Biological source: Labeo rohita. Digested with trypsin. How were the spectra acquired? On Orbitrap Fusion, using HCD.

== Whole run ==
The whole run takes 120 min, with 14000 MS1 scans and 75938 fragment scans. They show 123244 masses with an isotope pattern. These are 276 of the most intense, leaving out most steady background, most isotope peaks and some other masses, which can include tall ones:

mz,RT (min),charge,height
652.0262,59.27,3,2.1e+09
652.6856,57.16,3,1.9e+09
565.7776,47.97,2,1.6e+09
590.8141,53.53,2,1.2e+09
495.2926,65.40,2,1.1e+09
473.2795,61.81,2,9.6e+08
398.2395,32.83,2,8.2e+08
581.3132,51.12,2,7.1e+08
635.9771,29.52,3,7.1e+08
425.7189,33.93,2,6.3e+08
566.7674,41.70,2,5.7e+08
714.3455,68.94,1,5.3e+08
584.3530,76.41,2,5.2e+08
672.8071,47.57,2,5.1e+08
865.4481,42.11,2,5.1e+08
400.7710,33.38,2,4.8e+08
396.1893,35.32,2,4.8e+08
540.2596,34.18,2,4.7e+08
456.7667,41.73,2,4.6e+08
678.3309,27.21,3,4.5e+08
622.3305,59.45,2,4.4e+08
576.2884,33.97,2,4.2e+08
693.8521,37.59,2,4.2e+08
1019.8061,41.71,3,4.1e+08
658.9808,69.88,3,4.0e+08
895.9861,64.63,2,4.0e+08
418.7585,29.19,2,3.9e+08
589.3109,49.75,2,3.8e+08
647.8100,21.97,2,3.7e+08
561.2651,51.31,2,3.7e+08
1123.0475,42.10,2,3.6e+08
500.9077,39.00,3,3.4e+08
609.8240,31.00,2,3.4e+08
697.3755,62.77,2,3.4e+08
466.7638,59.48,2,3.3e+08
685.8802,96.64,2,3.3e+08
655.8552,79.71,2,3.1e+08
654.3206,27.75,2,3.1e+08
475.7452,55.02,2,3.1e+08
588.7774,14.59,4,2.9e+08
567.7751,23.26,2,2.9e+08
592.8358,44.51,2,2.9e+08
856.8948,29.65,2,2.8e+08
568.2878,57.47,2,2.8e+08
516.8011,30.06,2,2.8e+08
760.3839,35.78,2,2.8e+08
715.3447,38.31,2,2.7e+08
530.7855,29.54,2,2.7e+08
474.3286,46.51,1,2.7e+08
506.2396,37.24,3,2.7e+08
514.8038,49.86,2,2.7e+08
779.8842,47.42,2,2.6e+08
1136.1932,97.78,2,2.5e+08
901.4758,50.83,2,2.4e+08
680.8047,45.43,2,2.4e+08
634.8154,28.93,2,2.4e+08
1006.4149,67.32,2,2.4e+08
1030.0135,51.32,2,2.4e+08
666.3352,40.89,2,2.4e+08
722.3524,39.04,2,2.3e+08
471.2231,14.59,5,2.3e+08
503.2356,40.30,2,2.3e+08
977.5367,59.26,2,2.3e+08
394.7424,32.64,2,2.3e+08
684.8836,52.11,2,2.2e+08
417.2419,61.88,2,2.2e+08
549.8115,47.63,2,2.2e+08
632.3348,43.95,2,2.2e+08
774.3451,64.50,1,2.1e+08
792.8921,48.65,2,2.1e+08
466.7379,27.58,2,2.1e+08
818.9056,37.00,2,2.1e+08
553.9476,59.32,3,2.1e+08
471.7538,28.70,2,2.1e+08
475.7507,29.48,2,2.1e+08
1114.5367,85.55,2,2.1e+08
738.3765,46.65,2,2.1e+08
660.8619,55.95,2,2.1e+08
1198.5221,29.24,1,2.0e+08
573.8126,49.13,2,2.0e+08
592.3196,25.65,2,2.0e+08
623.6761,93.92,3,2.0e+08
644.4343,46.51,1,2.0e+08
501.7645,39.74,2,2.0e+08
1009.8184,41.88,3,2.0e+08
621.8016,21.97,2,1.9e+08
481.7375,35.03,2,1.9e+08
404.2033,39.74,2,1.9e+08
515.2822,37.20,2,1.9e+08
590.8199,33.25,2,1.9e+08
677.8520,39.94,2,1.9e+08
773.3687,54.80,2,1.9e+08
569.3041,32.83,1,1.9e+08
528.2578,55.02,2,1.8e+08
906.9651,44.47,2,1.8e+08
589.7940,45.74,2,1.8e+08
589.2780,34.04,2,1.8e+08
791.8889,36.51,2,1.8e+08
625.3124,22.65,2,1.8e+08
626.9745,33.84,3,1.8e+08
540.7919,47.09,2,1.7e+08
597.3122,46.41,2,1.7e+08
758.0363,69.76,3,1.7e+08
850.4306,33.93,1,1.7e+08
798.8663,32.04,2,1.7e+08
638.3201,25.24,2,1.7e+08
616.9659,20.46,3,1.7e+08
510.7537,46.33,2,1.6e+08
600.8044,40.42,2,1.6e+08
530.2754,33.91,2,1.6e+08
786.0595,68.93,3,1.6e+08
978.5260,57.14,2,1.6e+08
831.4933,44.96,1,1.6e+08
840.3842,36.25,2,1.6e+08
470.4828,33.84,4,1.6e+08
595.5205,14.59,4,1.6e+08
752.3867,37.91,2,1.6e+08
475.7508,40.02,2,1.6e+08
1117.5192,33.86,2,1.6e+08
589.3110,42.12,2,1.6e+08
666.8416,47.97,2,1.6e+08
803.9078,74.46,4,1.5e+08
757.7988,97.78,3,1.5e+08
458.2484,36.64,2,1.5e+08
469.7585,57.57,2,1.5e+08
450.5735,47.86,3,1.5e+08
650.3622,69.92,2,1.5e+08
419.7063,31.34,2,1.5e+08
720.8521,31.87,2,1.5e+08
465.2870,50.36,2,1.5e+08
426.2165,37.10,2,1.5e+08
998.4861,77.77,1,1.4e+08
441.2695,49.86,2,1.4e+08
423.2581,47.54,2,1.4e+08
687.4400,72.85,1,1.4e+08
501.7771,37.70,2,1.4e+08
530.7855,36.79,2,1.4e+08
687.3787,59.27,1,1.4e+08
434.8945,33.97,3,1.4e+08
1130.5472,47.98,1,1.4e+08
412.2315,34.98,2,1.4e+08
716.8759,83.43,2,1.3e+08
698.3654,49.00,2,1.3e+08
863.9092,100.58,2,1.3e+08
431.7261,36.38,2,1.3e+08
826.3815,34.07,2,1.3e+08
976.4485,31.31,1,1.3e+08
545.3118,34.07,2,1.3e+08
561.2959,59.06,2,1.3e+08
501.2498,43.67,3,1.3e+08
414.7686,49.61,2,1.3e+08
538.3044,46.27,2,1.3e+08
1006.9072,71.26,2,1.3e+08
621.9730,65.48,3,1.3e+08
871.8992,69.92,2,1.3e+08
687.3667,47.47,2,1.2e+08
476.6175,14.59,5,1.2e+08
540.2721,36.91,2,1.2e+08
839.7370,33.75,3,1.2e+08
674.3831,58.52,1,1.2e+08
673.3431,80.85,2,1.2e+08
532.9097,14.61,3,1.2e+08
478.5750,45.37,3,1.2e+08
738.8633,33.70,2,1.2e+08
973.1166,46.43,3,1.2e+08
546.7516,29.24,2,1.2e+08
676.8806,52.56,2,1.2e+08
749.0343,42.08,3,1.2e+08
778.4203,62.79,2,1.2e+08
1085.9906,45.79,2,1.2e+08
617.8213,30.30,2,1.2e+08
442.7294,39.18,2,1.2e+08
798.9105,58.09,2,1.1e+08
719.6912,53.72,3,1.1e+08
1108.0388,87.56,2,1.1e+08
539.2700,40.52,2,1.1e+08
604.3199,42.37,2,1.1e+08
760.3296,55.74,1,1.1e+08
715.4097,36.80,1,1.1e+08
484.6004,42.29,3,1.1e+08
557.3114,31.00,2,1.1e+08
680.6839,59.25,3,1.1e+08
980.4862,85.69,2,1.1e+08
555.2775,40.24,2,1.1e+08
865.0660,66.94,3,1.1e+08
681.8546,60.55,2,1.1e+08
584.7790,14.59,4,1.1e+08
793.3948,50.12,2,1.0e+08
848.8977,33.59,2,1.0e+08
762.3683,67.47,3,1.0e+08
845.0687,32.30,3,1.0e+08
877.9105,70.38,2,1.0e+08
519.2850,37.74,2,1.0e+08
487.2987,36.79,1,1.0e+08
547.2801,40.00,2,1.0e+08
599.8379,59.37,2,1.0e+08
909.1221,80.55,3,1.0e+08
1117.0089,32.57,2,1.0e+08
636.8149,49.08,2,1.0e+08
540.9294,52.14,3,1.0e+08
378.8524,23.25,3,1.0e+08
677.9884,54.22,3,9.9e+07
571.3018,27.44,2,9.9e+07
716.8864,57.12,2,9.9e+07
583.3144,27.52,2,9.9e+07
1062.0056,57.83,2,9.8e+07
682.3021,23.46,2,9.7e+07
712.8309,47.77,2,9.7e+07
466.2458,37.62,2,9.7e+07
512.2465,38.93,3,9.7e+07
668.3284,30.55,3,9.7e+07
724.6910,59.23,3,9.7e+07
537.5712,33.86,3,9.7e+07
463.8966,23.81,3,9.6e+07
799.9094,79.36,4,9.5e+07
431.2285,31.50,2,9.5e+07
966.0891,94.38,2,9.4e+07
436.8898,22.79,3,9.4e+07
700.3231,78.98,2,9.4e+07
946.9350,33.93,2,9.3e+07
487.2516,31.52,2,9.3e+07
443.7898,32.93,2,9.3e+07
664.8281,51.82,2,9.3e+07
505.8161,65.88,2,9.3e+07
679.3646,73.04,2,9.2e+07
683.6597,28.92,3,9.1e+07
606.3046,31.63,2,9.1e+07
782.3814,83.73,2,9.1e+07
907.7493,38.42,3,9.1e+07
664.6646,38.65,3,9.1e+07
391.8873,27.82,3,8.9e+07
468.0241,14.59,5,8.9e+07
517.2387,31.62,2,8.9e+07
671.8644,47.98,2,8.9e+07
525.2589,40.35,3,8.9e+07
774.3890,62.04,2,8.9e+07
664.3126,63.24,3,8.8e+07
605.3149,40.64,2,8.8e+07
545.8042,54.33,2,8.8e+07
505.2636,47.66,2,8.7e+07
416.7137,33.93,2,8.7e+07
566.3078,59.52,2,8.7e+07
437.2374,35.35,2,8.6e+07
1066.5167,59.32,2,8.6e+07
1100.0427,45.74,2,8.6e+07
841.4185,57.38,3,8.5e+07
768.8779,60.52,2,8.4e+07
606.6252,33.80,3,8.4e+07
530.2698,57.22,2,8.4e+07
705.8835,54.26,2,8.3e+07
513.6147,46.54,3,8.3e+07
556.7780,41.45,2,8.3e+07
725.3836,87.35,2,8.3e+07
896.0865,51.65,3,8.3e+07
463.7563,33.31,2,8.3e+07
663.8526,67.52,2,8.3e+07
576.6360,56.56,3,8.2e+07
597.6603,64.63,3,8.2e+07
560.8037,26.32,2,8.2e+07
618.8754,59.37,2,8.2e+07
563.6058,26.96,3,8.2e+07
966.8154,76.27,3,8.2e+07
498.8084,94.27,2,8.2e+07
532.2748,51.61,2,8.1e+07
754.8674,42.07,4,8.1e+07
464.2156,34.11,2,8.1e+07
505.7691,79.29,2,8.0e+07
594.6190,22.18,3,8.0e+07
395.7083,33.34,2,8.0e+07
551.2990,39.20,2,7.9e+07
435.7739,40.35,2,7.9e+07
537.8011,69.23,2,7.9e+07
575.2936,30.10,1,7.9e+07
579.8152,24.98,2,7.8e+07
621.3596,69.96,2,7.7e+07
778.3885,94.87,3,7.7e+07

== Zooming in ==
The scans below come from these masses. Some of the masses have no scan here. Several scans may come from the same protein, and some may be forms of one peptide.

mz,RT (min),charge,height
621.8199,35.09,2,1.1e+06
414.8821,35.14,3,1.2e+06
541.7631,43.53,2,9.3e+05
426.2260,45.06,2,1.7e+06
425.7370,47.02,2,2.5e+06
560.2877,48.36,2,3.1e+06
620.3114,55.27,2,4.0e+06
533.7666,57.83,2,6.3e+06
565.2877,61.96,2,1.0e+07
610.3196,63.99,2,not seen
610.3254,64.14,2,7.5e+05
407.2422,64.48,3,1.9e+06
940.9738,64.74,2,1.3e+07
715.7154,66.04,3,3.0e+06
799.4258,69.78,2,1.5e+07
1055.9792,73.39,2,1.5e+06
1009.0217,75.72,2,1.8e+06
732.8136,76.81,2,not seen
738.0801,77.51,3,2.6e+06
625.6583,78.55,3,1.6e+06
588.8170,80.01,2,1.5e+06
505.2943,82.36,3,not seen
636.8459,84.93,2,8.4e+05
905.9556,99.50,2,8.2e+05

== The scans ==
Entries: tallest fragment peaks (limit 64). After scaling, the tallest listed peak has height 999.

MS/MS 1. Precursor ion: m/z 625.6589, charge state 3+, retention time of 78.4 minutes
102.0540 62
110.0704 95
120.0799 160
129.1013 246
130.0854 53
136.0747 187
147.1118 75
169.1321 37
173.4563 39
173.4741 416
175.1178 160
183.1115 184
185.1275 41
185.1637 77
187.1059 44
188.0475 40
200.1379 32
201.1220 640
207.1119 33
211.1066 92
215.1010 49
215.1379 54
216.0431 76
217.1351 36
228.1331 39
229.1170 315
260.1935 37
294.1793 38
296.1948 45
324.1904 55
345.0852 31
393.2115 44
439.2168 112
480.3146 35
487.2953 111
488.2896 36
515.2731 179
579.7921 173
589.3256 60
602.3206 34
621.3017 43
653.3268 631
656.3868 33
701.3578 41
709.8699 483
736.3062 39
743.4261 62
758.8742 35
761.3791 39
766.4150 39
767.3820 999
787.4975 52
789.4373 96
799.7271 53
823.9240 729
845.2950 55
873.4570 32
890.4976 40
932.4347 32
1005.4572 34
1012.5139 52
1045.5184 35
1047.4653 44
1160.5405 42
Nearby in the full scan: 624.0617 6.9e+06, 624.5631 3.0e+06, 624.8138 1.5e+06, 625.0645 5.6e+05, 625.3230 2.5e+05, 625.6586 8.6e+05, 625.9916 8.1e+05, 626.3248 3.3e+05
Proposed peptide: EVIDIFEGVRDDQALR
P(correct): 99%
Source protein: Succinyl-CoA synthetase beta chain (ROHU_023556, A0A498MPS1)
Fragment assignments: 102.0540 is a1; 120.0799 is immonium F; 175.1178 is y1; 185.1275 is internal AL; 201.1220 is a2; 211.1066 is b2-H2O; 229.1170 is b2; 324.1904 is b3-H2O; 439.2168 is b4-H2O; 487.2953 is y4; 515.2731 is y9++; 579.7921 is y10++; 602.3206 is y5; 653.3268 is y11++; 701.3578 is y12-NH3++; 709.8699 is y12++; 767.3820 is y13++; 823.9240 is y14++; 873.4570 is y7; 1012.5139 is y9-NH3

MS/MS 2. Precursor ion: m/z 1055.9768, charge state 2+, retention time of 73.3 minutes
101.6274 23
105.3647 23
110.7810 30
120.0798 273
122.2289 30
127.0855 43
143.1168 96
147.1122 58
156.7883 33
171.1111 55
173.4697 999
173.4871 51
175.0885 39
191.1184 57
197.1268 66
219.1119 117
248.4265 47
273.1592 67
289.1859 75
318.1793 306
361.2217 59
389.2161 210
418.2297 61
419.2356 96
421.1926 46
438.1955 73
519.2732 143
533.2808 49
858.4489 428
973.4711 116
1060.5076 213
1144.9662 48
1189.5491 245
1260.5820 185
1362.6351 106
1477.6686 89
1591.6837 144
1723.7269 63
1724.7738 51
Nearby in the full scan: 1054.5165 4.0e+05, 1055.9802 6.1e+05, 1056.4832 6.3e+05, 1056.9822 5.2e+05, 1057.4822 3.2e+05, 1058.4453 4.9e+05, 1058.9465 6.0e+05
Proposed peptide: AVFAMDDTAESDPLETEAAK
P(correct): 99%
Source protein: Succinyl-CoA synthetase beta chain (ROHU_023556, A0A498MPS1)
Fragment assignments: 120.0798 is immonium F; 143.1168 is a2; 147.1122 is y1; 171.1111 is b2; 191.1184 is internal FA-CO; 219.1119 is internal FA; 289.1859 is y3; 318.1793 is b3; 361.2217 is a4; 389.2161 is b4; 418.2297 is y4; 519.2732 is y5; 858.4489 is y8; 973.4711 is y9; 1060.5076 is y10; 1189.5491 is y11; 1260.5820 is y12; 1591.6837 is y15

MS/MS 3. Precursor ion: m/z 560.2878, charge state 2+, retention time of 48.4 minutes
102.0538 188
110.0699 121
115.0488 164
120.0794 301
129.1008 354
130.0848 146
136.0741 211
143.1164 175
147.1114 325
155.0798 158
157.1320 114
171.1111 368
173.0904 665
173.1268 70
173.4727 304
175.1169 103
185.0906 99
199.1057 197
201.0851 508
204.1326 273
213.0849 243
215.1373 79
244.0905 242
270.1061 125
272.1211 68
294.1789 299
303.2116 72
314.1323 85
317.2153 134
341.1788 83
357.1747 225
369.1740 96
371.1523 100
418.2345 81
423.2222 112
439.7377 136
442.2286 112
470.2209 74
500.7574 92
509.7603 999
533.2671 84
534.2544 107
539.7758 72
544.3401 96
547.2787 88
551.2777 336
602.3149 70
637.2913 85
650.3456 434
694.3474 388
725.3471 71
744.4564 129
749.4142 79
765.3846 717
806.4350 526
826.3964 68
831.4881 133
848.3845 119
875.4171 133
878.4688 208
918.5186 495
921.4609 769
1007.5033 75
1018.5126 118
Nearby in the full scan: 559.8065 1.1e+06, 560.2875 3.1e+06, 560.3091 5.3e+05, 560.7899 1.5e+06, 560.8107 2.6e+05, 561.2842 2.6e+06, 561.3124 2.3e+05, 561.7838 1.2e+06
Proposed peptide: TPDGVVQEFK
P(correct): 99%
Source protein: Apolipoprotein M (H4Q32_004395, A0ABQ8MYB7)
Fragment assignments: 102.0538 is immonium E; 120.0794 is immonium F; 129.1008 is y1-H2O; 130.0848 is y1-NH3; 147.1114 is y1; 171.1111 is a2; 185.0906 is internal PD-CO; 199.1057 is b2; 213.0849 is internal PD; 270.1061 is internal PDG; 272.1211 is internal DGV; 294.1789 is y2; 314.1323 is b3; 357.1747 is internal VQE; 369.1740 is internal PDGV; 371.1523 is b4; 423.2222 is y3; 442.2286 is a5; 470.2209 is b5; 500.7574 is y9-H2O++; 509.7603 is y9++; 533.2671 is y4-H2O; 534.2544 is y4-NH3; 551.2777 is y4; 650.3456 is y5; 749.4142 is y6; 806.4350 is y7; 921.4609 is y8; 1018.5126 is y9

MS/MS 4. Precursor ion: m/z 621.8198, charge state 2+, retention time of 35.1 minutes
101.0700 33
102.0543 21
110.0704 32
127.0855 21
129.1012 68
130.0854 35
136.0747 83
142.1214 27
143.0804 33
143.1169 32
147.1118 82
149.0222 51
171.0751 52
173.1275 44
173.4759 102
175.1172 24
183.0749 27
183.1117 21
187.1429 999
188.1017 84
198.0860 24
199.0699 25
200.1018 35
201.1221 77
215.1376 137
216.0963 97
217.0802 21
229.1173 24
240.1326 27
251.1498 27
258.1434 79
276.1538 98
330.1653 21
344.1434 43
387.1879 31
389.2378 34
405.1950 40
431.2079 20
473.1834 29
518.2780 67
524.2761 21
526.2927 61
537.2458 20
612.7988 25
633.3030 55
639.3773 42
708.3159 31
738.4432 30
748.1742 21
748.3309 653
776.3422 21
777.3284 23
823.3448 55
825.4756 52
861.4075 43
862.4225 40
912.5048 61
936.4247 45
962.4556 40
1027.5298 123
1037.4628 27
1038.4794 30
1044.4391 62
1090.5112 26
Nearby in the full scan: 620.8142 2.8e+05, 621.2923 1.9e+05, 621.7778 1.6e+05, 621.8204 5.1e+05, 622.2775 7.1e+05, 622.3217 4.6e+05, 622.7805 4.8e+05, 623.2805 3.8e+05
Proposed peptide: NTDSSVLHIEK
P(correct): 99%
Source protein: Apolipoprotein M (H4Q32_004395, A0ABQ8MYB7)
Fragment assignments: 102.0543 is immonium E; 110.0704 is immonium H; 129.1012 is y1-H2O; 130.0854 is y1-NH3; 147.1118 is y1; 188.1017 is a2; 198.0860 is b2-H2O; 199.0699 is b2-NH3; 216.0963 is b2; 258.1434 is y2-H2O; 276.1538 is y2; 389.2378 is y3; 526.2927 is y4; 639.3773 is y5; 738.4432 is y6; 825.4756 is y7; 912.5048 is y8; 1027.5298 is y9

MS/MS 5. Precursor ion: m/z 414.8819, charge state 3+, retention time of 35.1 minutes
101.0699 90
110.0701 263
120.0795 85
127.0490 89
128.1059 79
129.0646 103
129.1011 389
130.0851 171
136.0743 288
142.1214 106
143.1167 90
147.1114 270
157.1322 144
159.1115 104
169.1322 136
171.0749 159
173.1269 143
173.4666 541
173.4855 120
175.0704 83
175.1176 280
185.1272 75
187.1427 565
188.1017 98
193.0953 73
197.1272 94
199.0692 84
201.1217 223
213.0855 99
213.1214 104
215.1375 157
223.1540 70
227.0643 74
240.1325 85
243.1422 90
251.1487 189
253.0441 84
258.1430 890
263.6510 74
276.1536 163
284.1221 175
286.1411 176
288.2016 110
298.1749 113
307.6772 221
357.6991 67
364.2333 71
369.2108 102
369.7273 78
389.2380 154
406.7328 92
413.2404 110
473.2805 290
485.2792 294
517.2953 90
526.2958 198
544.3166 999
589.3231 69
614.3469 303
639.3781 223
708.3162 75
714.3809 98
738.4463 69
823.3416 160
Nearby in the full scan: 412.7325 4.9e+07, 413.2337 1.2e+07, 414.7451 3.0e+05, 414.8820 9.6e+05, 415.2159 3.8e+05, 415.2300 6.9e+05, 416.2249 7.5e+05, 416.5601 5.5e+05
The same neutral mass as scan 4, in a different charge state and at about the same time. Recurring here: that scan's y1, y2, y3, y4, y5 and y6.
Proposed peptide: NTDSSVLHIEK
P(correct): 99%
Source protein: Apolipoprotein M (H4Q32_004395, A0ABQ8MYB7)
Fragment assignments: 110.0701 is immonium H; 129.1011 is y1-H2O; 130.0851 is y1-NH3; 147.1114 is y1; 188.1017 is a2; 199.0692 is b2-NH3; 258.1430 is y2-H2O; 263.6510 is y4++; 276.1536 is y2; 364.2333 is internal LHI; 369.7273 is y6++; 389.2380 is y3; 413.2404 is y7++; 526.2958 is y4; 639.3781 is y5; 738.4463 is y6

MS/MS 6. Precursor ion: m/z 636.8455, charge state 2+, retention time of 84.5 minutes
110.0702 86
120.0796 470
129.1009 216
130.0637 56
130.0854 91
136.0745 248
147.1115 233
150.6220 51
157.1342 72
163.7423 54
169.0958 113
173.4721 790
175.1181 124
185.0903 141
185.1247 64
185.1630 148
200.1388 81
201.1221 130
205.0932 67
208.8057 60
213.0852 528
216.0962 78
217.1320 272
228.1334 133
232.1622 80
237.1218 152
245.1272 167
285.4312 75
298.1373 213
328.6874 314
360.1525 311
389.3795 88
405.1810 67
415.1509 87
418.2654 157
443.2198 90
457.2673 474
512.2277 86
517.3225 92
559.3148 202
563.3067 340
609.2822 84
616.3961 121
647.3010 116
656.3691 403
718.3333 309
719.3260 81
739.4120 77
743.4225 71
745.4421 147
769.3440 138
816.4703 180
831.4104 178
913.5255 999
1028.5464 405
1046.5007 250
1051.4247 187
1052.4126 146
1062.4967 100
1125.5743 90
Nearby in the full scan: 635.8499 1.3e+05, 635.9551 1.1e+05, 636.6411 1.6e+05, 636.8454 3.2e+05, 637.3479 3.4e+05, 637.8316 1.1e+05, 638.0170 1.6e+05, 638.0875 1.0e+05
Proposed peptide: FPDPAEVVSALK
P(correct): 99%
Source protein: Selenoprotein H (H4Q32_021071, A0ABQ8M2W0)
Fragment assignments: 120.0796 is immonium F; 129.1009 is y1-H2O; 130.0854 is y1-NH3; 147.1115 is y1; 217.1320 is a2; 245.1272 is b2; 298.1373 is internal PAE; 360.1525 is b3; 418.2654 is y4; 457.2673 is y9++; 517.3225 is y5; 563.3067 is y11++; 609.2822 is internal PDPAEV; 616.3961 is y6; 745.4421 is y7; 816.4703 is y8; 913.5255 is y9; 1028.5464 is y10

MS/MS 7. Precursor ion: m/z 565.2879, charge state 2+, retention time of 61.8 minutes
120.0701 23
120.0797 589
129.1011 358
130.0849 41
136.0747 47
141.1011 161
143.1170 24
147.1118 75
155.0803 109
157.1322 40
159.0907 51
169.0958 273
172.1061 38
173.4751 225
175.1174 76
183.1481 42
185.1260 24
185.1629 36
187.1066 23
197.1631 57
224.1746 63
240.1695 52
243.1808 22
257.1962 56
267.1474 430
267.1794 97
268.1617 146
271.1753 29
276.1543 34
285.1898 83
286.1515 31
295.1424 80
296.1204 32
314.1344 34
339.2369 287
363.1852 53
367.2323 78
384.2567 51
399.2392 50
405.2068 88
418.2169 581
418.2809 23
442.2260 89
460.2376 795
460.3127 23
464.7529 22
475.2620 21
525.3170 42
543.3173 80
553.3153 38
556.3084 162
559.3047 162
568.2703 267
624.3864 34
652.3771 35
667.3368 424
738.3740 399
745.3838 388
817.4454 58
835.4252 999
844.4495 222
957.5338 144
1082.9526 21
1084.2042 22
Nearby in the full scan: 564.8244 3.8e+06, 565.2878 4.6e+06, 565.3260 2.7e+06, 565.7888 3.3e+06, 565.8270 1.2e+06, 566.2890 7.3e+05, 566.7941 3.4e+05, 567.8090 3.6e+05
Proposed peptide: FFPAVYTER
P(correct): 99%
Source protein: Ubinuclein-2 (H4Q32_005544, A0ABQ8N2N6)
Fragment assignments: 120.0797 is immonium F; 136.0747 is immonium Y; 141.1011 is internal PA-CO; 169.0958 is internal PA; 175.1174 is y1; 267.1474 is a2; 268.1617 is internal PAV; 286.1515 is y2-H2O; 295.1424 is b2; 405.2068 is y3; 418.2169 is y7++; 568.2703 is y4; 667.3368 is y5; 738.3740 is y6; 835.4252 is y7

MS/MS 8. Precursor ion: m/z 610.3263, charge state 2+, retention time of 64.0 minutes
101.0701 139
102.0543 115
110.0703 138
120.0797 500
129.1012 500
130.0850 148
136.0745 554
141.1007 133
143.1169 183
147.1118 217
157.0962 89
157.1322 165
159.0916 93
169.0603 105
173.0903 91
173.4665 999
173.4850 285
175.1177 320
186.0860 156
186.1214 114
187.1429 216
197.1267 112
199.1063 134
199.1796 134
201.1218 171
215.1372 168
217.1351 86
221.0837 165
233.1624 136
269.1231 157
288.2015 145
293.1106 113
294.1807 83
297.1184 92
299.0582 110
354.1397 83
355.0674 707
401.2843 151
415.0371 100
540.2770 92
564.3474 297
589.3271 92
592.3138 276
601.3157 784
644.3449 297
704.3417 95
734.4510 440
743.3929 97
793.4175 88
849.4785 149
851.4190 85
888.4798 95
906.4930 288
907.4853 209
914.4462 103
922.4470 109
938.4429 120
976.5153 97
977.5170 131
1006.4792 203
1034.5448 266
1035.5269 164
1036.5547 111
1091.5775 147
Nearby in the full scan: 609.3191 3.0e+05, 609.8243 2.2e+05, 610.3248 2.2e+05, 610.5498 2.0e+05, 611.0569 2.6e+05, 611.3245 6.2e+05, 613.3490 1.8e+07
Proposed peptide: QGGAGDGLYLLR
P(correct): 99%
Source protein: Tyrosine-protein kinase (ROHU_010426, A0A498LUL2)
Fragment assignments: 101.0701 is a1; 136.0745 is immonium Y; 169.0603 is b2-NH3; 175.1177 is y1; 186.0860 is b2; 288.2015 is y2; 297.1184 is b4-NH3; 354.1397 is b5-NH3; 401.2843 is y3; 564.3474 is y4; 601.3157 is precursor-H2O++; 734.4510 is y6; 849.4785 is y7; 888.4798 is y8-H2O; 906.4930 is y8; 1091.5775 is y11

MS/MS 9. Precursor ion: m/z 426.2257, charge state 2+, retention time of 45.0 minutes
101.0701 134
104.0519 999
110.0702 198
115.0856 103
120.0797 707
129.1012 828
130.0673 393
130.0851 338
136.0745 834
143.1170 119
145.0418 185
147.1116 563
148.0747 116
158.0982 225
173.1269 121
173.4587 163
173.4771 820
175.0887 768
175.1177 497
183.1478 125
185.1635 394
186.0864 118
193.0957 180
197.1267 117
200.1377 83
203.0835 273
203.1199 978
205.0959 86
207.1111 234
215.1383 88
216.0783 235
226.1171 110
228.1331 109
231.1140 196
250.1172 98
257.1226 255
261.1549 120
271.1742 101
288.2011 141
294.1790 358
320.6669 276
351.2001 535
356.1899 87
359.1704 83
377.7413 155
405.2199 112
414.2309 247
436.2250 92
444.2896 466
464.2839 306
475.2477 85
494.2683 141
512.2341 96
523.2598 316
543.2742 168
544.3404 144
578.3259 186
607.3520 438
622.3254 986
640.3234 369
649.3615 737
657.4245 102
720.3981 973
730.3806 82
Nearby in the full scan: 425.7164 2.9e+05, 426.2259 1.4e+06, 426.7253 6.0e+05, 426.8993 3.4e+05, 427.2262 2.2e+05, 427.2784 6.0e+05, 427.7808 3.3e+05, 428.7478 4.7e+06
Proposed peptide: MAANLGFK
P(correct): 99%
Source protein: Succinyl-CoA synthetase beta chain (ROHU_023556, A0A498MPS1)
Fragment assignments: 104.0519 is immonium M; 120.0797 is immonium F; 129.1012 is y1-H2O; 130.0851 is y1-NH3; 147.1116 is y1; 175.0887 is a2; 203.0835 is b2; 257.1226 is internal AAN; 294.1790 is y2; 351.2001 is y3; 356.1899 is internal ANLG; 464.2839 is y4; 578.3259 is y5; 649.3615 is y6; 720.3981 is y7
Probable second peptide in the scan: IGDKEGALTAFR, 3+, precursor 426.57. Ions: 175.1177 is y1; 414.2309 is b4; 494.2683 is y4; 543.2742 is b5; 607.3520 is y5

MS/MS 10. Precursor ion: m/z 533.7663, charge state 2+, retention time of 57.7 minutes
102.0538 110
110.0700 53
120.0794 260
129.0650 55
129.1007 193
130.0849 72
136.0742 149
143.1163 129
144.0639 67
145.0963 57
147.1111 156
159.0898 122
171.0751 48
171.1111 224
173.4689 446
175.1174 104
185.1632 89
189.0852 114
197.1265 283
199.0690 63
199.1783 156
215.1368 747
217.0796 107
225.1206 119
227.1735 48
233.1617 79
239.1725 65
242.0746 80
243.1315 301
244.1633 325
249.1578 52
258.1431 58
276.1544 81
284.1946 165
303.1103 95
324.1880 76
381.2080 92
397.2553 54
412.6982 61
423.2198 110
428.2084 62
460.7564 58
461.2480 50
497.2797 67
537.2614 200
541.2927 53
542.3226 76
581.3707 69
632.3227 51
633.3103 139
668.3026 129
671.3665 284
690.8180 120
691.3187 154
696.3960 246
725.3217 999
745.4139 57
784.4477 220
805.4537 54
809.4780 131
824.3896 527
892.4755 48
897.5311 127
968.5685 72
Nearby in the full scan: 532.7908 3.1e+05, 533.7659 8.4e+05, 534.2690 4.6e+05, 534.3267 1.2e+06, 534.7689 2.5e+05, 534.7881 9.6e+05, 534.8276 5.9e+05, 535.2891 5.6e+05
Proposed peptide: ELVGMNFEK
P(correct): 99%
Source protein: Ubinuclein-2 (H4Q32_005544, A0ABQ8N2N6)
Fragment assignments: 102.0538 is a1; 120.0794 is immonium F; 129.1007 is y1-H2O; 130.0849 is y1-NH3; 147.1111 is y1; 215.1368 is a2; 225.1206 is b2-H2O; 243.1315 is b2; 258.1431 is y2-H2O; 276.1544 is y2; 303.1103 is internal GMN; 324.1880 is b3-H2O; 381.2080 is b4-H2O; 412.6982 is y7++; 423.2198 is y3; 537.2614 is y4; 668.3026 is y5; 725.3217 is y6; 824.3896 is y7

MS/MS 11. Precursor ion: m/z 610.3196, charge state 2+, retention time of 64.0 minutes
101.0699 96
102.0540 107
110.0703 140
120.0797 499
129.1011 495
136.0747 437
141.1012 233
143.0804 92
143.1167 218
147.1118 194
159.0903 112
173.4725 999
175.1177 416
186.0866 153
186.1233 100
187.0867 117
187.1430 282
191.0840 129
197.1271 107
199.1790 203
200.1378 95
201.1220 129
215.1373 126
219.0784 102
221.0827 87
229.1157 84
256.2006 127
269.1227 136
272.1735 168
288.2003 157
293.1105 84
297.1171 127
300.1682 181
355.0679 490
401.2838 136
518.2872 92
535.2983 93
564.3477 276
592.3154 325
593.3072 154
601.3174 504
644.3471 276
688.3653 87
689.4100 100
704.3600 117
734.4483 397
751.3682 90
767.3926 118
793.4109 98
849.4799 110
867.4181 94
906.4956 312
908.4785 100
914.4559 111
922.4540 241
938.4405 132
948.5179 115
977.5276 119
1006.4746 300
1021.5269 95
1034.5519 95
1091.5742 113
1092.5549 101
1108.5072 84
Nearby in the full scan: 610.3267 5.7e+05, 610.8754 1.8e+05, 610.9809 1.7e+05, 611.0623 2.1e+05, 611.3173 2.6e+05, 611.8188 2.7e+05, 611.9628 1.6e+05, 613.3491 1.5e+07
Same precursor as scan 8 and at about the same time. Shared peaks include that scan's y1, y2, y3, y4, y6, y7, y8 and y11.
Proposed peptide: QGGAGDGLYLLR
P(correct): 90%
Source protein: Tyrosine-protein kinase (ROHU_010426, A0A498LUL2)
Fragment assignments: 101.0699 is a1; 136.0747 is immonium Y; 175.1177 is y1; 186.0866 is b2; 288.2003 is y2; 297.1171 is b4-NH3; 401.2838 is y3; 564.3477 is y4; 601.3174 is precursor-H2O++; 734.4483 is y6; 849.4799 is y7; 906.4956 is y8; 977.5276 is y9; 1034.5519 is y10; 1091.5742 is y11

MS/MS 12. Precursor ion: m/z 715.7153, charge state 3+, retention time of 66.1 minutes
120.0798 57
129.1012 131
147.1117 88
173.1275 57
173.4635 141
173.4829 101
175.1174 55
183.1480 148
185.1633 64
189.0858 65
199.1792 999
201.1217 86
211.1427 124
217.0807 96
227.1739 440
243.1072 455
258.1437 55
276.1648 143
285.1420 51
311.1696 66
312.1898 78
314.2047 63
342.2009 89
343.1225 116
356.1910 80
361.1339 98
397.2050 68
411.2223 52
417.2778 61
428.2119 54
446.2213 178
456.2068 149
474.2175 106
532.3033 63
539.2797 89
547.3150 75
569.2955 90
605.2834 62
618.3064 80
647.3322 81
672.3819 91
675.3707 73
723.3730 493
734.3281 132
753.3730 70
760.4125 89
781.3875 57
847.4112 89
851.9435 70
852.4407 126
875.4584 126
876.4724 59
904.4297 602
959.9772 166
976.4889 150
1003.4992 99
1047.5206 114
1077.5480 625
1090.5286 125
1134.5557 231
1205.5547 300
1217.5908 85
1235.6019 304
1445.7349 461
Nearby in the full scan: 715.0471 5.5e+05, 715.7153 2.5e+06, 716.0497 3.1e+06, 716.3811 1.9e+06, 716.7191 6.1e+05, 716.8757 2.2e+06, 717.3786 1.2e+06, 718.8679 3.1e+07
Proposed peptide: ILSESGLPITSATDLDDAAKK
P(correct): 99%
Source protein: Succinyl-CoA synthetase beta chain (ROHU_023556, A0A498MPS1)
Fragment assignments: 129.1012 is y1-H2O; 147.1117 is y1; 173.1275 is internal LS-CO; 183.1480 is internal LP-CO; 189.0858 is internal TS; 199.1792 is a2; 201.1217 is internal LS; 211.1427 is internal LP; 217.0807 is internal SE; 227.1739 is b2; 258.1437 is y5-NH3++; 312.1898 is internal PIT; 314.2047 is b3; 361.1339 is internal SESG; 417.2778 is y4; 532.3033 is y5; 569.2955 is b6-H2O; 618.3064 is y12++; 647.3322 is y6; 723.3730 is y14++; 760.4125 is y7; 851.9435 is y17++; 852.4407 is y17++ M+1; 959.9772 is y19++; 976.4889 is y9; 1047.5206 is y10; 1134.5557 is y11; 1217.5908 is y12-H2O; 1235.6019 is y12; 1445.7349 is y14

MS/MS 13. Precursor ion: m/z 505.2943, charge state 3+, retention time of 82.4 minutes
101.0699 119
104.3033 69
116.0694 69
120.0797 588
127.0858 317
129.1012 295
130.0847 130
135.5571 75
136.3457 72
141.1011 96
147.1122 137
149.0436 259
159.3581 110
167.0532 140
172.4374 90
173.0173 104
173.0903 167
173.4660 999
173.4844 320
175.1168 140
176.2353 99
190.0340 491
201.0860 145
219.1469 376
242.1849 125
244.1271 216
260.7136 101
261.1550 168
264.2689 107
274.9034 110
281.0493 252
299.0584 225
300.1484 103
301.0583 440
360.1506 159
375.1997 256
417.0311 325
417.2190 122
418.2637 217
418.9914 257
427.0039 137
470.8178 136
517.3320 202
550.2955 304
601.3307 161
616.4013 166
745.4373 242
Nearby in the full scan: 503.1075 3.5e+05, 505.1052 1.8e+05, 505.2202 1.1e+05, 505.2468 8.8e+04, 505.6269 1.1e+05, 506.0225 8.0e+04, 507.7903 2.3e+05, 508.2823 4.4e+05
Against scan 6, this peptide measures about 241.18 Da heavier. Shared peaks include scan 6's y1, y4, y5, y6 and y7. Moved by the same mass: scan 6's b3 to 601.3307 (b5 here).
Proposed peptide: LKFPDPAEVVSALK
P(correct): 95%
Source protein: Selenoprotein H (H4Q32_021071, A0ABQ8M2W0)
Fragment assignments: 120.0797 is immonium F; 129.1012 is y1-H2O; 130.0847 is y1-NH3; 147.1122 is y1; 242.1849 is b2; 418.2637 is y4; 517.3320 is y5; 601.3307 is b5; 616.4013 is y6; 745.4373 is y7

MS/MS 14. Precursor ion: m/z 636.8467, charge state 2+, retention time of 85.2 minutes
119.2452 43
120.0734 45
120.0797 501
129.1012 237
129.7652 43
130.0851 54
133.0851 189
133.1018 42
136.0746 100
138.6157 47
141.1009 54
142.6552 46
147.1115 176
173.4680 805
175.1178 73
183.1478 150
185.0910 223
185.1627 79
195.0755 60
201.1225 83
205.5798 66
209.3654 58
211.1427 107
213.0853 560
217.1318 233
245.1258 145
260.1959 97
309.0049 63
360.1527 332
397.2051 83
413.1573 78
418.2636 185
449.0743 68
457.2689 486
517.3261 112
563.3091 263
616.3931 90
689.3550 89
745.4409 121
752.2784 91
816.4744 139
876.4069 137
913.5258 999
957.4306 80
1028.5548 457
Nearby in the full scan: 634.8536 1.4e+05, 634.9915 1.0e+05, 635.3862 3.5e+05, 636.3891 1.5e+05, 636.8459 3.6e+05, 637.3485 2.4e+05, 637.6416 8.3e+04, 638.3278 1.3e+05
The same precursor as scan 6. Recurring here: that scan's y5, y6, y7, y8, y9, y9++, y10 and y11++.
Proposed peptide: FPDPAEVVSALK
P(correct): 99%
Source protein: Selenoprotein H (H4Q32_021071, A0ABQ8M2W0)
Fragment assignments: 120.0797 is immonium F; 129.1012 is y1-H2O; 130.0851 is y1-NH3; 147.1115 is y1; 185.0910 is internal PD-CO; 213.0853 is internal PD; 217.1318 is a2; 245.1258 is b2; 260.1959 is y2; 360.1527 is b3; 397.2051 is internal PAEV; 418.2636 is y4; 457.2689 is y9++; 517.3261 is y5; 563.3091 is y11++; 616.3931 is y6; 745.4409 is y7; 816.4744 is y8; 913.5258 is y9; 1028.5548 is y10

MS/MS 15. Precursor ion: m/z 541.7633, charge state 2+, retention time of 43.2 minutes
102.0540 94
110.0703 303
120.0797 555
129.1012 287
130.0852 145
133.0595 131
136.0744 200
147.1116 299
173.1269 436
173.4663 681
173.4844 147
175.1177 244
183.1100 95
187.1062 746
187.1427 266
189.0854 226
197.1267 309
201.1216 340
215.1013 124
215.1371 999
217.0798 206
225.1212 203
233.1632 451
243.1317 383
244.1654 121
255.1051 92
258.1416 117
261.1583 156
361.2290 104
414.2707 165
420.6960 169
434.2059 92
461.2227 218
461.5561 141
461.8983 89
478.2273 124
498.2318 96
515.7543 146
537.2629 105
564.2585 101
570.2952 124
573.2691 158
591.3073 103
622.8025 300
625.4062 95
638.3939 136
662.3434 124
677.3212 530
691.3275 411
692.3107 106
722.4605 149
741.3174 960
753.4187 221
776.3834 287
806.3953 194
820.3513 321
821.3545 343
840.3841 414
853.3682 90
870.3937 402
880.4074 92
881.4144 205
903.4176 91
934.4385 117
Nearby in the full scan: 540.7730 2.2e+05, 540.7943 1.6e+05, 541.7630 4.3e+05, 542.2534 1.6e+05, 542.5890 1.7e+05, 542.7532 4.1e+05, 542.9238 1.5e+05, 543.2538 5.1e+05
Against scan 10, this peptide measures about 15.99 Da heavier. The peaks in common include scan 10's b2, y1 and y4. Shifted by that mass, divided by the ion's charge: scan 10's y6 to 741.3174, y7 to 840.3841, y7++ to 420.6960.
Proposed peptide: ELVGM[Oxidation]NFEK
P(correct): 99%
Source protein: Ubinuclein-2 (H4Q32_005544, A0ABQ8N2N6)
Fragment assignments: 102.0540 is a1; 120.0797 is immonium F; 129.1012 is y1-H2O; 130.0852 is y1-NH3; 147.1116 is y1; 215.1371 is a2; 225.1212 is b2-H2O; 243.1317 is b2; 258.1416 is y2-H2O; 420.6960 is y7++; 537.2629 is y4; 677.3212 is y6-CH4SO; 741.3174 is y6; 776.3834 is y7-CH4SO; 840.3841 is y7

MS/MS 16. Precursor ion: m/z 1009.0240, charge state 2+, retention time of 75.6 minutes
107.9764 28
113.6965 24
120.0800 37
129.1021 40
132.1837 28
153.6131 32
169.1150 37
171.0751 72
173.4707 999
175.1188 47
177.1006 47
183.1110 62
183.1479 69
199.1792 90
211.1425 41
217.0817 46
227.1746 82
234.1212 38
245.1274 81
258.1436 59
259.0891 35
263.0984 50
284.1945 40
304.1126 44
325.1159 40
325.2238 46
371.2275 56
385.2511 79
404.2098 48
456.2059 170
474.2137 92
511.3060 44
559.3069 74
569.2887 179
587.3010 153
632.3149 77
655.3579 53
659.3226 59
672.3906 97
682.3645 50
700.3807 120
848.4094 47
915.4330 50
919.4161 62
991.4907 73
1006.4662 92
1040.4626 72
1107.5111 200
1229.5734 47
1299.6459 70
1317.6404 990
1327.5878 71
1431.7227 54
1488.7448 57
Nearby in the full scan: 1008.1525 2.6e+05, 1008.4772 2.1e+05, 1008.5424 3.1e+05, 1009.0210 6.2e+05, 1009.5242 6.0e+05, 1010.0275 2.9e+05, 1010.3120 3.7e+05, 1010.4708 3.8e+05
Compared with scan 12, the neutral mass is about 128.09 Da lighter. Shared peaks include that scan's b2. Shifted by that mass: that scan's y5 to 404.2098 (y4 here), y7 to 632.3149 (y6 here), y9 to 848.4094 (y8 here), y10 to 919.4161 (y9 here), y11 to 1006.4662 (y10 here).
Proposed peptide: ILSESGLPITSATDLDDAAK
P(correct): 90%
Source protein: Succinyl-CoA synthetase beta chain (ROHU_023556, A0A498MPS1)
Fragment assignments: 129.1021 is y1-H2O; 183.1479 is internal LP-CO; 199.1792 is a2; 211.1425 is internal LP; 217.0817 is internal SE; 227.1746 is b2; 258.1436 is internal SGL; 304.1126 is internal SES; 404.2098 is y4; 559.3069 is a6; 569.2887 is b6-H2O; 587.3010 is b6; 632.3149 is y6; 659.3226 is y13++; 672.3906 is a7; 682.3645 is b7-H2O; 700.3807 is b7; 848.4094 is y8; 919.4161 is y9; 1006.4662 is y10; 1107.5111 is y11; 1299.6459 is y13-H2O; 1317.6404 is y13

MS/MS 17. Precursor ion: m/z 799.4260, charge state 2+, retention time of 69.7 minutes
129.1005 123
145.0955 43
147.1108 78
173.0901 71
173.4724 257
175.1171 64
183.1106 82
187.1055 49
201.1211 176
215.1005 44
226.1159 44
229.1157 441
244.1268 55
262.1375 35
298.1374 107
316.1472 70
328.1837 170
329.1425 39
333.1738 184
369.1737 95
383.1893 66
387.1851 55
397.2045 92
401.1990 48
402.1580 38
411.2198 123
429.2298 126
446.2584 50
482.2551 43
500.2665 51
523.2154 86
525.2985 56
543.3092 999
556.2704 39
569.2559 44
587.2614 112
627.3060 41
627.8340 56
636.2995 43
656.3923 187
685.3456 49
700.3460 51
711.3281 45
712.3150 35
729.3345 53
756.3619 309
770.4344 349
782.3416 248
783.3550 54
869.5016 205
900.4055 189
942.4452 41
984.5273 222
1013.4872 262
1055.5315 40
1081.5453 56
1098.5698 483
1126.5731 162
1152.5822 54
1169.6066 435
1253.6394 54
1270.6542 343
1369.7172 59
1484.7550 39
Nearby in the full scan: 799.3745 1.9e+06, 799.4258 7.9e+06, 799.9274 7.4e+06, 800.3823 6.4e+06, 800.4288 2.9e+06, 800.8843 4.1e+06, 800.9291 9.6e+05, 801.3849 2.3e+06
Proposed peptide: IDVTANDVNLPLGEK
P(correct): 99%
Source protein: Ubinuclein-2 (H4Q32_005544, A0ABQ8N2N6)
Fragment assignments: 129.1005 is y1-H2O; 145.0955 is internal TA-CO; 147.1108 is y1; 173.0901 is internal TA; 187.1055 is internal DV-CO; 201.1211 is a2; 215.1005 is internal DV; 229.1157 is b2; 316.1472 is y3-NH3; 328.1837 is b3; 329.1425 is internal NDV; 333.1738 is y3; 387.1851 is internal DVTA; 397.2045 is internal PLGE; 402.1580 is internal TAND; 411.2198 is b4-H2O; 429.2298 is b4; 446.2584 is y4; 482.2551 is b5-H2O; 500.2665 is b5; 525.2985 is y5-H2O; 543.3092 is y5; 656.3923 is y6; 711.3281 is b7-H2O; 712.3150 is b7-NH3; 729.3345 is b7; 770.4344 is y7; 869.5016 is y8; 942.4452 is b9; 984.5273 is y9; 1055.5315 is b10; 1081.5453 is y10-NH3; 1098.5698 is y10; 1152.5822 is b11; 1169.6066 is y11; 1270.6542 is y12; 1369.7172 is y13; 1484.7550 is y14
Probable second peptide in the scan: DDDKLLTYLC[Carbamidomethyl]TDK, 2+, precursor 800.38. Ions: 262.1375 is y2; 523.2154 is y4; 587.2614 is b5; 636.2995 is y5; 700.3460 is b6; 900.4055 is y7; 1013.4872 is y8; 1126.5731 is y9

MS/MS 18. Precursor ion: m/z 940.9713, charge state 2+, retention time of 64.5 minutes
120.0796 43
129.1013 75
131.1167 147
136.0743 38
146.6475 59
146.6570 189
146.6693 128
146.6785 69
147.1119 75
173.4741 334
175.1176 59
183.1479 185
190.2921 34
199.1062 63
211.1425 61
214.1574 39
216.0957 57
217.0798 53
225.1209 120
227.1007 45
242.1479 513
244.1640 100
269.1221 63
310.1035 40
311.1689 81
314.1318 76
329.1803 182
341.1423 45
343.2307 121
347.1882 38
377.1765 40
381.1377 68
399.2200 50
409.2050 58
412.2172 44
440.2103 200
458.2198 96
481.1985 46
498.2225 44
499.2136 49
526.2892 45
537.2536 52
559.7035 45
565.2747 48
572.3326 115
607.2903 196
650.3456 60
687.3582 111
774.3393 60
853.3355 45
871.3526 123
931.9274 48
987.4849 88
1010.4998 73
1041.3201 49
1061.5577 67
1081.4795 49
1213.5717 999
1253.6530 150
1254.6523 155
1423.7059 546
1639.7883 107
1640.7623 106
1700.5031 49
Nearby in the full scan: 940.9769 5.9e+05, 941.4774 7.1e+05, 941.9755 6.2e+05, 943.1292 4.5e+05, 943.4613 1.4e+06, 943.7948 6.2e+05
Proposed peptide: LQSEPIPENWDTQPVK
P(correct): 99%
Source protein: Ubinuclein-2 (H4Q32_005544, A0ABQ8N2N6)
Fragment assignments: 129.1013 is y1-H2O; 147.1119 is y1; 183.1479 is internal PI-CO; 199.1062 is internal EP-CO; 211.1425 is internal PI; 214.1574 is a2; 216.0957 is internal QS; 217.0798 is internal SE; 225.1209 is b2-NH3; 227.1007 is internal EP; 242.1479 is b2; 311.1689 is b3-H2O; 314.1318 is internal SEP; 329.1803 is b3; 341.1423 is internal PEN; 343.2307 is y3; 440.2103 is b4-H2O; 458.2198 is b4; 537.2536 is b5-H2O; 572.3326 is y5; 607.2903 is y10++; 650.3456 is b6-H2O; 687.3582 is y6; 987.4849 is y8; 1213.5717 is y10; 1423.7059 is y12; 1639.7883 is y14

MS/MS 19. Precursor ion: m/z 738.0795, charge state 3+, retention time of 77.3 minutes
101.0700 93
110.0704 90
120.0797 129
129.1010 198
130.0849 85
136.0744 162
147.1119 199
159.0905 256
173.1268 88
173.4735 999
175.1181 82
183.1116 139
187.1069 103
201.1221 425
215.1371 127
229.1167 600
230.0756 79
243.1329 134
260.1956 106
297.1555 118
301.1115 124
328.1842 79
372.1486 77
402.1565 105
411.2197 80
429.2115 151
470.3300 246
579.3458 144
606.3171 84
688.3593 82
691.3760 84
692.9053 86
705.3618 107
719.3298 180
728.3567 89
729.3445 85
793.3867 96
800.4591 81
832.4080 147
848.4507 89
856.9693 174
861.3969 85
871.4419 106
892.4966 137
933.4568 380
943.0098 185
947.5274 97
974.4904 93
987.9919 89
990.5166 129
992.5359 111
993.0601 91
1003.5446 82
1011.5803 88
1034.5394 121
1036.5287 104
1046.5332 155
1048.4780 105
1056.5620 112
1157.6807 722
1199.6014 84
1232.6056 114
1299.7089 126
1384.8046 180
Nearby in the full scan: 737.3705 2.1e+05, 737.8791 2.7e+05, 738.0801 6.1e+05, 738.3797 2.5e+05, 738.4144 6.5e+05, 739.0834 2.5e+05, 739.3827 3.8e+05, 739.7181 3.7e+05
Compared with scan 17, the neutral mass is about 614.38 Da heavier. Recurring here: that scan's b2, b3, b7 and y1. Moved by the same mass: scan 17's y5 to 1157.6807 (y10 here), y7 to 1384.8046 (y12 here).
Proposed peptide: IDVTANDVNLPLGEKYPLIK
P(correct): 99%
Source protein: Ubinuclein-2 (H4Q32_005544, A0ABQ8N2N6)
Fragment assignments: 129.1010 is y1-H2O; 130.0849 is y1-NH3; 136.0744 is immonium Y; 147.1119 is y1; 201.1221 is a2; 229.1167 is b2; 260.1956 is y2; 301.1115 is internal AND; 328.1842 is b3; 402.1565 is internal TAND; 411.2197 is b4-H2O; 470.3300 is y4; 579.3458 is y10++; 688.3593 is internal PLGEKY; 692.9053 is y12++; 729.3445 is b7; 848.4507 is y15-NH3++; 856.9693 is y15++; 892.4966 is y16++; 943.0098 is y17++; 992.5359 is y18++; 1157.6807 is y10; 1384.8046 is y12

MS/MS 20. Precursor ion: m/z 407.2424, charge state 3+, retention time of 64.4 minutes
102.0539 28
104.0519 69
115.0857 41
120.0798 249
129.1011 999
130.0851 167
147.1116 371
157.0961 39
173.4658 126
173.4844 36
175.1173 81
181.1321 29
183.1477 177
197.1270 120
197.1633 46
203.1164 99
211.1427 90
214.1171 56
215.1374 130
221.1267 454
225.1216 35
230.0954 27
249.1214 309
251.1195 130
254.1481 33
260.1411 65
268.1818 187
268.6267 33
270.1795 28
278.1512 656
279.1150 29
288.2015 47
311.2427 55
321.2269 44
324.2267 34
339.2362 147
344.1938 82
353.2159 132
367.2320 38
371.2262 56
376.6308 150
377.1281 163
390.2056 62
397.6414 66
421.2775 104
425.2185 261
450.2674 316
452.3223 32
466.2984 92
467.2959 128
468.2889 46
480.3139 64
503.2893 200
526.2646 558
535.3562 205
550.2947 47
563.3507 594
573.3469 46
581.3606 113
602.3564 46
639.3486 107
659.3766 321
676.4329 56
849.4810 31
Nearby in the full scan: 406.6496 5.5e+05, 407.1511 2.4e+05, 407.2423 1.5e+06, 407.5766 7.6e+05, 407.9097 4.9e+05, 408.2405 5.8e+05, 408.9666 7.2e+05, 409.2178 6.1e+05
Proposed peptide: ELKPIITFMK
P(correct): 99%
Source protein: Ubinuclein-2 (H4Q32_005544, A0ABQ8N2N6)
Fragment assignments: 102.0539 is a1; 104.0519 is immonium M; 120.0798 is immonium F; 129.1011 is y1-H2O; 130.0851 is y1-NH3; 147.1116 is y1; 183.1477 is internal PI-CO; 211.1427 is internal PI; 215.1374 is a2; 221.1267 is internal TF-CO; 225.1216 is b2-H2O; 249.1214 is internal TF; 251.1195 is internal FM-CO; 260.1411 is y2-H2O; 278.1512 is y2; 279.1150 is internal FM; 324.2267 is internal PII; 339.2362 is internal LKP; 353.2159 is b3-H2O; 371.2262 is b3; 425.2185 is y3; 450.2674 is b4-H2O; 452.3223 is internal LKPI; 526.2646 is y4; 563.3507 is b5-H2O; 581.3606 is b5; 639.3486 is y5; 676.4329 is b6-H2O; 849.4810 is y7

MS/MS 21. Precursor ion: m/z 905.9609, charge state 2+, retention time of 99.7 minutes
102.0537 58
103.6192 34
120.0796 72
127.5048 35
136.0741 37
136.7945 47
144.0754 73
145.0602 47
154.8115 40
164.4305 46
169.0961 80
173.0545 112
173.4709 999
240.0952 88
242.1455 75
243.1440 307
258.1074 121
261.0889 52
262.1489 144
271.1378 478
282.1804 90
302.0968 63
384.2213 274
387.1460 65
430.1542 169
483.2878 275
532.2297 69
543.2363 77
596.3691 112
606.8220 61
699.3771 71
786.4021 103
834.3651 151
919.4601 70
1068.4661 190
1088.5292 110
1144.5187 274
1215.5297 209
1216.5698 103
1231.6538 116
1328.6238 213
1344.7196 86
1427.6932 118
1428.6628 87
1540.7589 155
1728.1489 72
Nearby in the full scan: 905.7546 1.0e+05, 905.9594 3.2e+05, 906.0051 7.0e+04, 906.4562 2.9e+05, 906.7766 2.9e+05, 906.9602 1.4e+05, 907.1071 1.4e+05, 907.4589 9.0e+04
Proposed peptide: [Carbamidomethyl]-NVIVLFYAPWSSDSR
P(correct): 70%
Source protein: Ubinuclein-2 (H4Q32_005544, A0ABQ8N2N6), if the peptide is right
Fragment assignments: 120.0796 is immonium F; 136.0741 is immonium Y; 144.0754 is a1; 169.0961 is internal AP; 243.1440 is a2; 262.1489 is y2; 271.1378 is b2; 384.2213 is b3; 483.2878 is b4; 596.3691 is b5; 834.3651 is y7; 1068.4661 is y9; 1215.5297 is y10; 1328.6238 is y11; 1427.6932 is y12; 1540.7589 is y13

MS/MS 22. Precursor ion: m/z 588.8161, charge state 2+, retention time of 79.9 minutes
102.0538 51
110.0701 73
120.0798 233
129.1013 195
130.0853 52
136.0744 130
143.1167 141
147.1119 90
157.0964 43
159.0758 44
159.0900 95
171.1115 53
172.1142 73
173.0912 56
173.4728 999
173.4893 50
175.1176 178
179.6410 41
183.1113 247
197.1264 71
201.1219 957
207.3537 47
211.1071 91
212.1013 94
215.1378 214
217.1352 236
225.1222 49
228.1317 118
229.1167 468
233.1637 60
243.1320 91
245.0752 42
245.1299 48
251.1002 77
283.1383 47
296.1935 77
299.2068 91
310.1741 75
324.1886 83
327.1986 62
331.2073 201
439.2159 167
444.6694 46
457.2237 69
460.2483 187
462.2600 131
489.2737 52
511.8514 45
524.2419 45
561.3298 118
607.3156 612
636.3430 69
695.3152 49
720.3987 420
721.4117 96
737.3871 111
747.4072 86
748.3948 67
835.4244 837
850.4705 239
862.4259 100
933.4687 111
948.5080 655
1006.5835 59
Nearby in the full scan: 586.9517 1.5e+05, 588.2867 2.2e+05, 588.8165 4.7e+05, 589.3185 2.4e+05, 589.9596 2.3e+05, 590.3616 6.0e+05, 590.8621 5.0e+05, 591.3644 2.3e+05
Proposed peptide: EVIDIFEGVR
P(correct): 99%
Source protein: Succinyl-CoA synthetase beta chain (ROHU_023556, A0A498MPS1)
Fragment assignments: 102.0538 is a1; 120.0798 is immonium F; 129.1013 is internal GV-CO; 157.0964 is internal GV; 175.1176 is y1; 201.1219 is a2; 211.1071 is b2-H2O; 229.1167 is b2; 324.1886 is b3-H2O; 331.2073 is y3; 439.2159 is b4-H2O; 457.2237 is b4; 460.2483 is y4; 607.3156 is y5; 720.3987 is y6; 835.4244 is y7; 948.5080 is y8

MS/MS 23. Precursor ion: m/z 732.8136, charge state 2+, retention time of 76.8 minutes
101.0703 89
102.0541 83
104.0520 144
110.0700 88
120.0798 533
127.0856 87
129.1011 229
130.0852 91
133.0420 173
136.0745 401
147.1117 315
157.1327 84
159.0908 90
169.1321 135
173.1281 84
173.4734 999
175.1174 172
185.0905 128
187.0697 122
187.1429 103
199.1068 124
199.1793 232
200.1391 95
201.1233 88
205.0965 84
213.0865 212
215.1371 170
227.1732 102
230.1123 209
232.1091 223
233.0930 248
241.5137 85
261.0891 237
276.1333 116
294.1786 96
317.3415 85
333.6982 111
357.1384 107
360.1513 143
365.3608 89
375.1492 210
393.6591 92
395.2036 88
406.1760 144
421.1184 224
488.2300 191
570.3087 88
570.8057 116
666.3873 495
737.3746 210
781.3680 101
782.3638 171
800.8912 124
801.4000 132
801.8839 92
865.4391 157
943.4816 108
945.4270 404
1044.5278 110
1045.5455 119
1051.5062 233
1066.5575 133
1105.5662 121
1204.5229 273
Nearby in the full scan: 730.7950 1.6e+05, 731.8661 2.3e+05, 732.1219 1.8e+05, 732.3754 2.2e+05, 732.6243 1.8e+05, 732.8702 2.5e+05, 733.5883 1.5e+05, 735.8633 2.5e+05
Proposed peptide: MEC[Carbamidomethyl]VYMEDFIK
P(correct): 99%
Source protein: Apolipoprotein M (H4Q32_004395, A0ABQ8MYB7)
Fragment assignments: 102.0541 is immonium E; 104.0520 is immonium M; 120.0798 is immonium F; 129.1011 is y1-H2O; 130.0852 is y1-NH3; 133.0420 is immonium C(cam); 136.0745 is immonium Y; 147.1117 is y1; 233.0930 is a2; 261.0891 is b2; 421.1184 is b3; 782.3638 is y6; 945.4270 is y7; 1044.5278 is y8; 1204.5229 is y9

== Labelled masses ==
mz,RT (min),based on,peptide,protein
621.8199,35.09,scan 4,NTDSSVLHIEK,Apolipoprotein M (A0ABQ8MYB7)
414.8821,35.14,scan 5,NTDSSVLHIEK,Apolipoprotein M (A0ABQ8MYB7)
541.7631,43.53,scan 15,ELVGM[Oxidation]NFEK,Ubinuclein-2 (A0ABQ8N2N6)
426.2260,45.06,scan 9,MAANLGFK,Succinyl-CoA synthetase beta chain (A0A498MPS1)
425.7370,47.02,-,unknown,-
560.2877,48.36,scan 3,TPDGVVQEFK,Apolipoprotein M (A0ABQ8MYB7)
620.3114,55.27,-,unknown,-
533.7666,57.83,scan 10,ELVGMNFEK,Ubinuclein-2 (A0ABQ8N2N6)
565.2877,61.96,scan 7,FFPAVYTER,Ubinuclein-2 (A0ABQ8N2N6)
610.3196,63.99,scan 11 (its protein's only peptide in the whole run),QGGAGDGLYLLR,Tyrosine-protein kinase (A0A498LUL2) (rests on one peptide)
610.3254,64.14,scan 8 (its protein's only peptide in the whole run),QGGAGDGLYLLR,Tyrosine-protein kinase (A0A498LUL2) (rests on one peptide)
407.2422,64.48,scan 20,ELKPIITFMK,Ubinuclein-2 (A0ABQ8N2N6)
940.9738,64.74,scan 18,LQSEPIPENWDTQPVK,Ubinuclein-2 (A0ABQ8N2N6)
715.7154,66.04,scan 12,ILSESGLPITSATDLDDAAKK,Succinyl-CoA synthetase beta chain (A0A498MPS1)
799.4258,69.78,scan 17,IDVTANDVNLPLGEK,Ubinuclein-2 (A0ABQ8N2N6)
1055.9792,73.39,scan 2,AVFAMDDTAESDPLETEAAK,Succinyl-CoA synthetase beta chain (A0A498MPS1)
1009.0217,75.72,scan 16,ILSESGLPITSATDLDDAAK,Succinyl-CoA synthetase beta chain (A0A498MPS1)
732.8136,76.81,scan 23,MEC[Carbamidomethyl]VYMEDFIK,Apolipoprotein M (A0ABQ8MYB7)
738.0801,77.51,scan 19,IDVTANDVNLPLGEKYPLIK,Ubinuclein-2 (A0ABQ8N2N6)
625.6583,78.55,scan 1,EVIDIFEGVRDDQALR,Succinyl-CoA synthetase beta chain (A0A498MPS1)
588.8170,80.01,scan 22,EVIDIFEGVR,Succinyl-CoA synthetase beta chain (A0A498MPS1)
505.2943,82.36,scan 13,LKFPDPAEVVSALK,Selenoprotein H (A0ABQ8M2W0)
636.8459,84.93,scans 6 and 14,FPDPAEVVSALK,Selenoprotein H (A0ABQ8M2W0)
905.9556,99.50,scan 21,[Carbamidomethyl]-NVIVLFYAPWSSDSR (uncertain),"Ubinuclein-2 (A0ABQ8N2N6), if the peptide is right"

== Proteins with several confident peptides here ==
- Scans 1, 2, 9, 12, 16 and 22: 6 peptides of Succinyl-CoA synthetase beta chain (ROHU_023556, A0A498MPS1). These scans cover residues 51-74, 132-151 and 264-284 of its 292 residues.
- Scans 3, 4, 5 and 23: 3 peptides of Apolipoprotein M (H4Q32_004395, A0ABQ8MYB7). These scans cover residues 81-91, 135-144 and 147-157 of its 179 residues.
- Scans 6, 13 and 14: 2 peptides of Selenoprotein H (H4Q32_021071, A0ABQ8M2W0). These scans cover residues 89-102 of its 107 residues.
- Scans 7, 10, 15, 17, 18, 19 and 20: 6 peptides of Ubinuclein-2 (H4Q32_005544, A0ABQ8N2N6). These scans cover residues 1058-1082, 1128-1156 and 1165-1174 of its 1206 residues. Scan 21 may belong here too.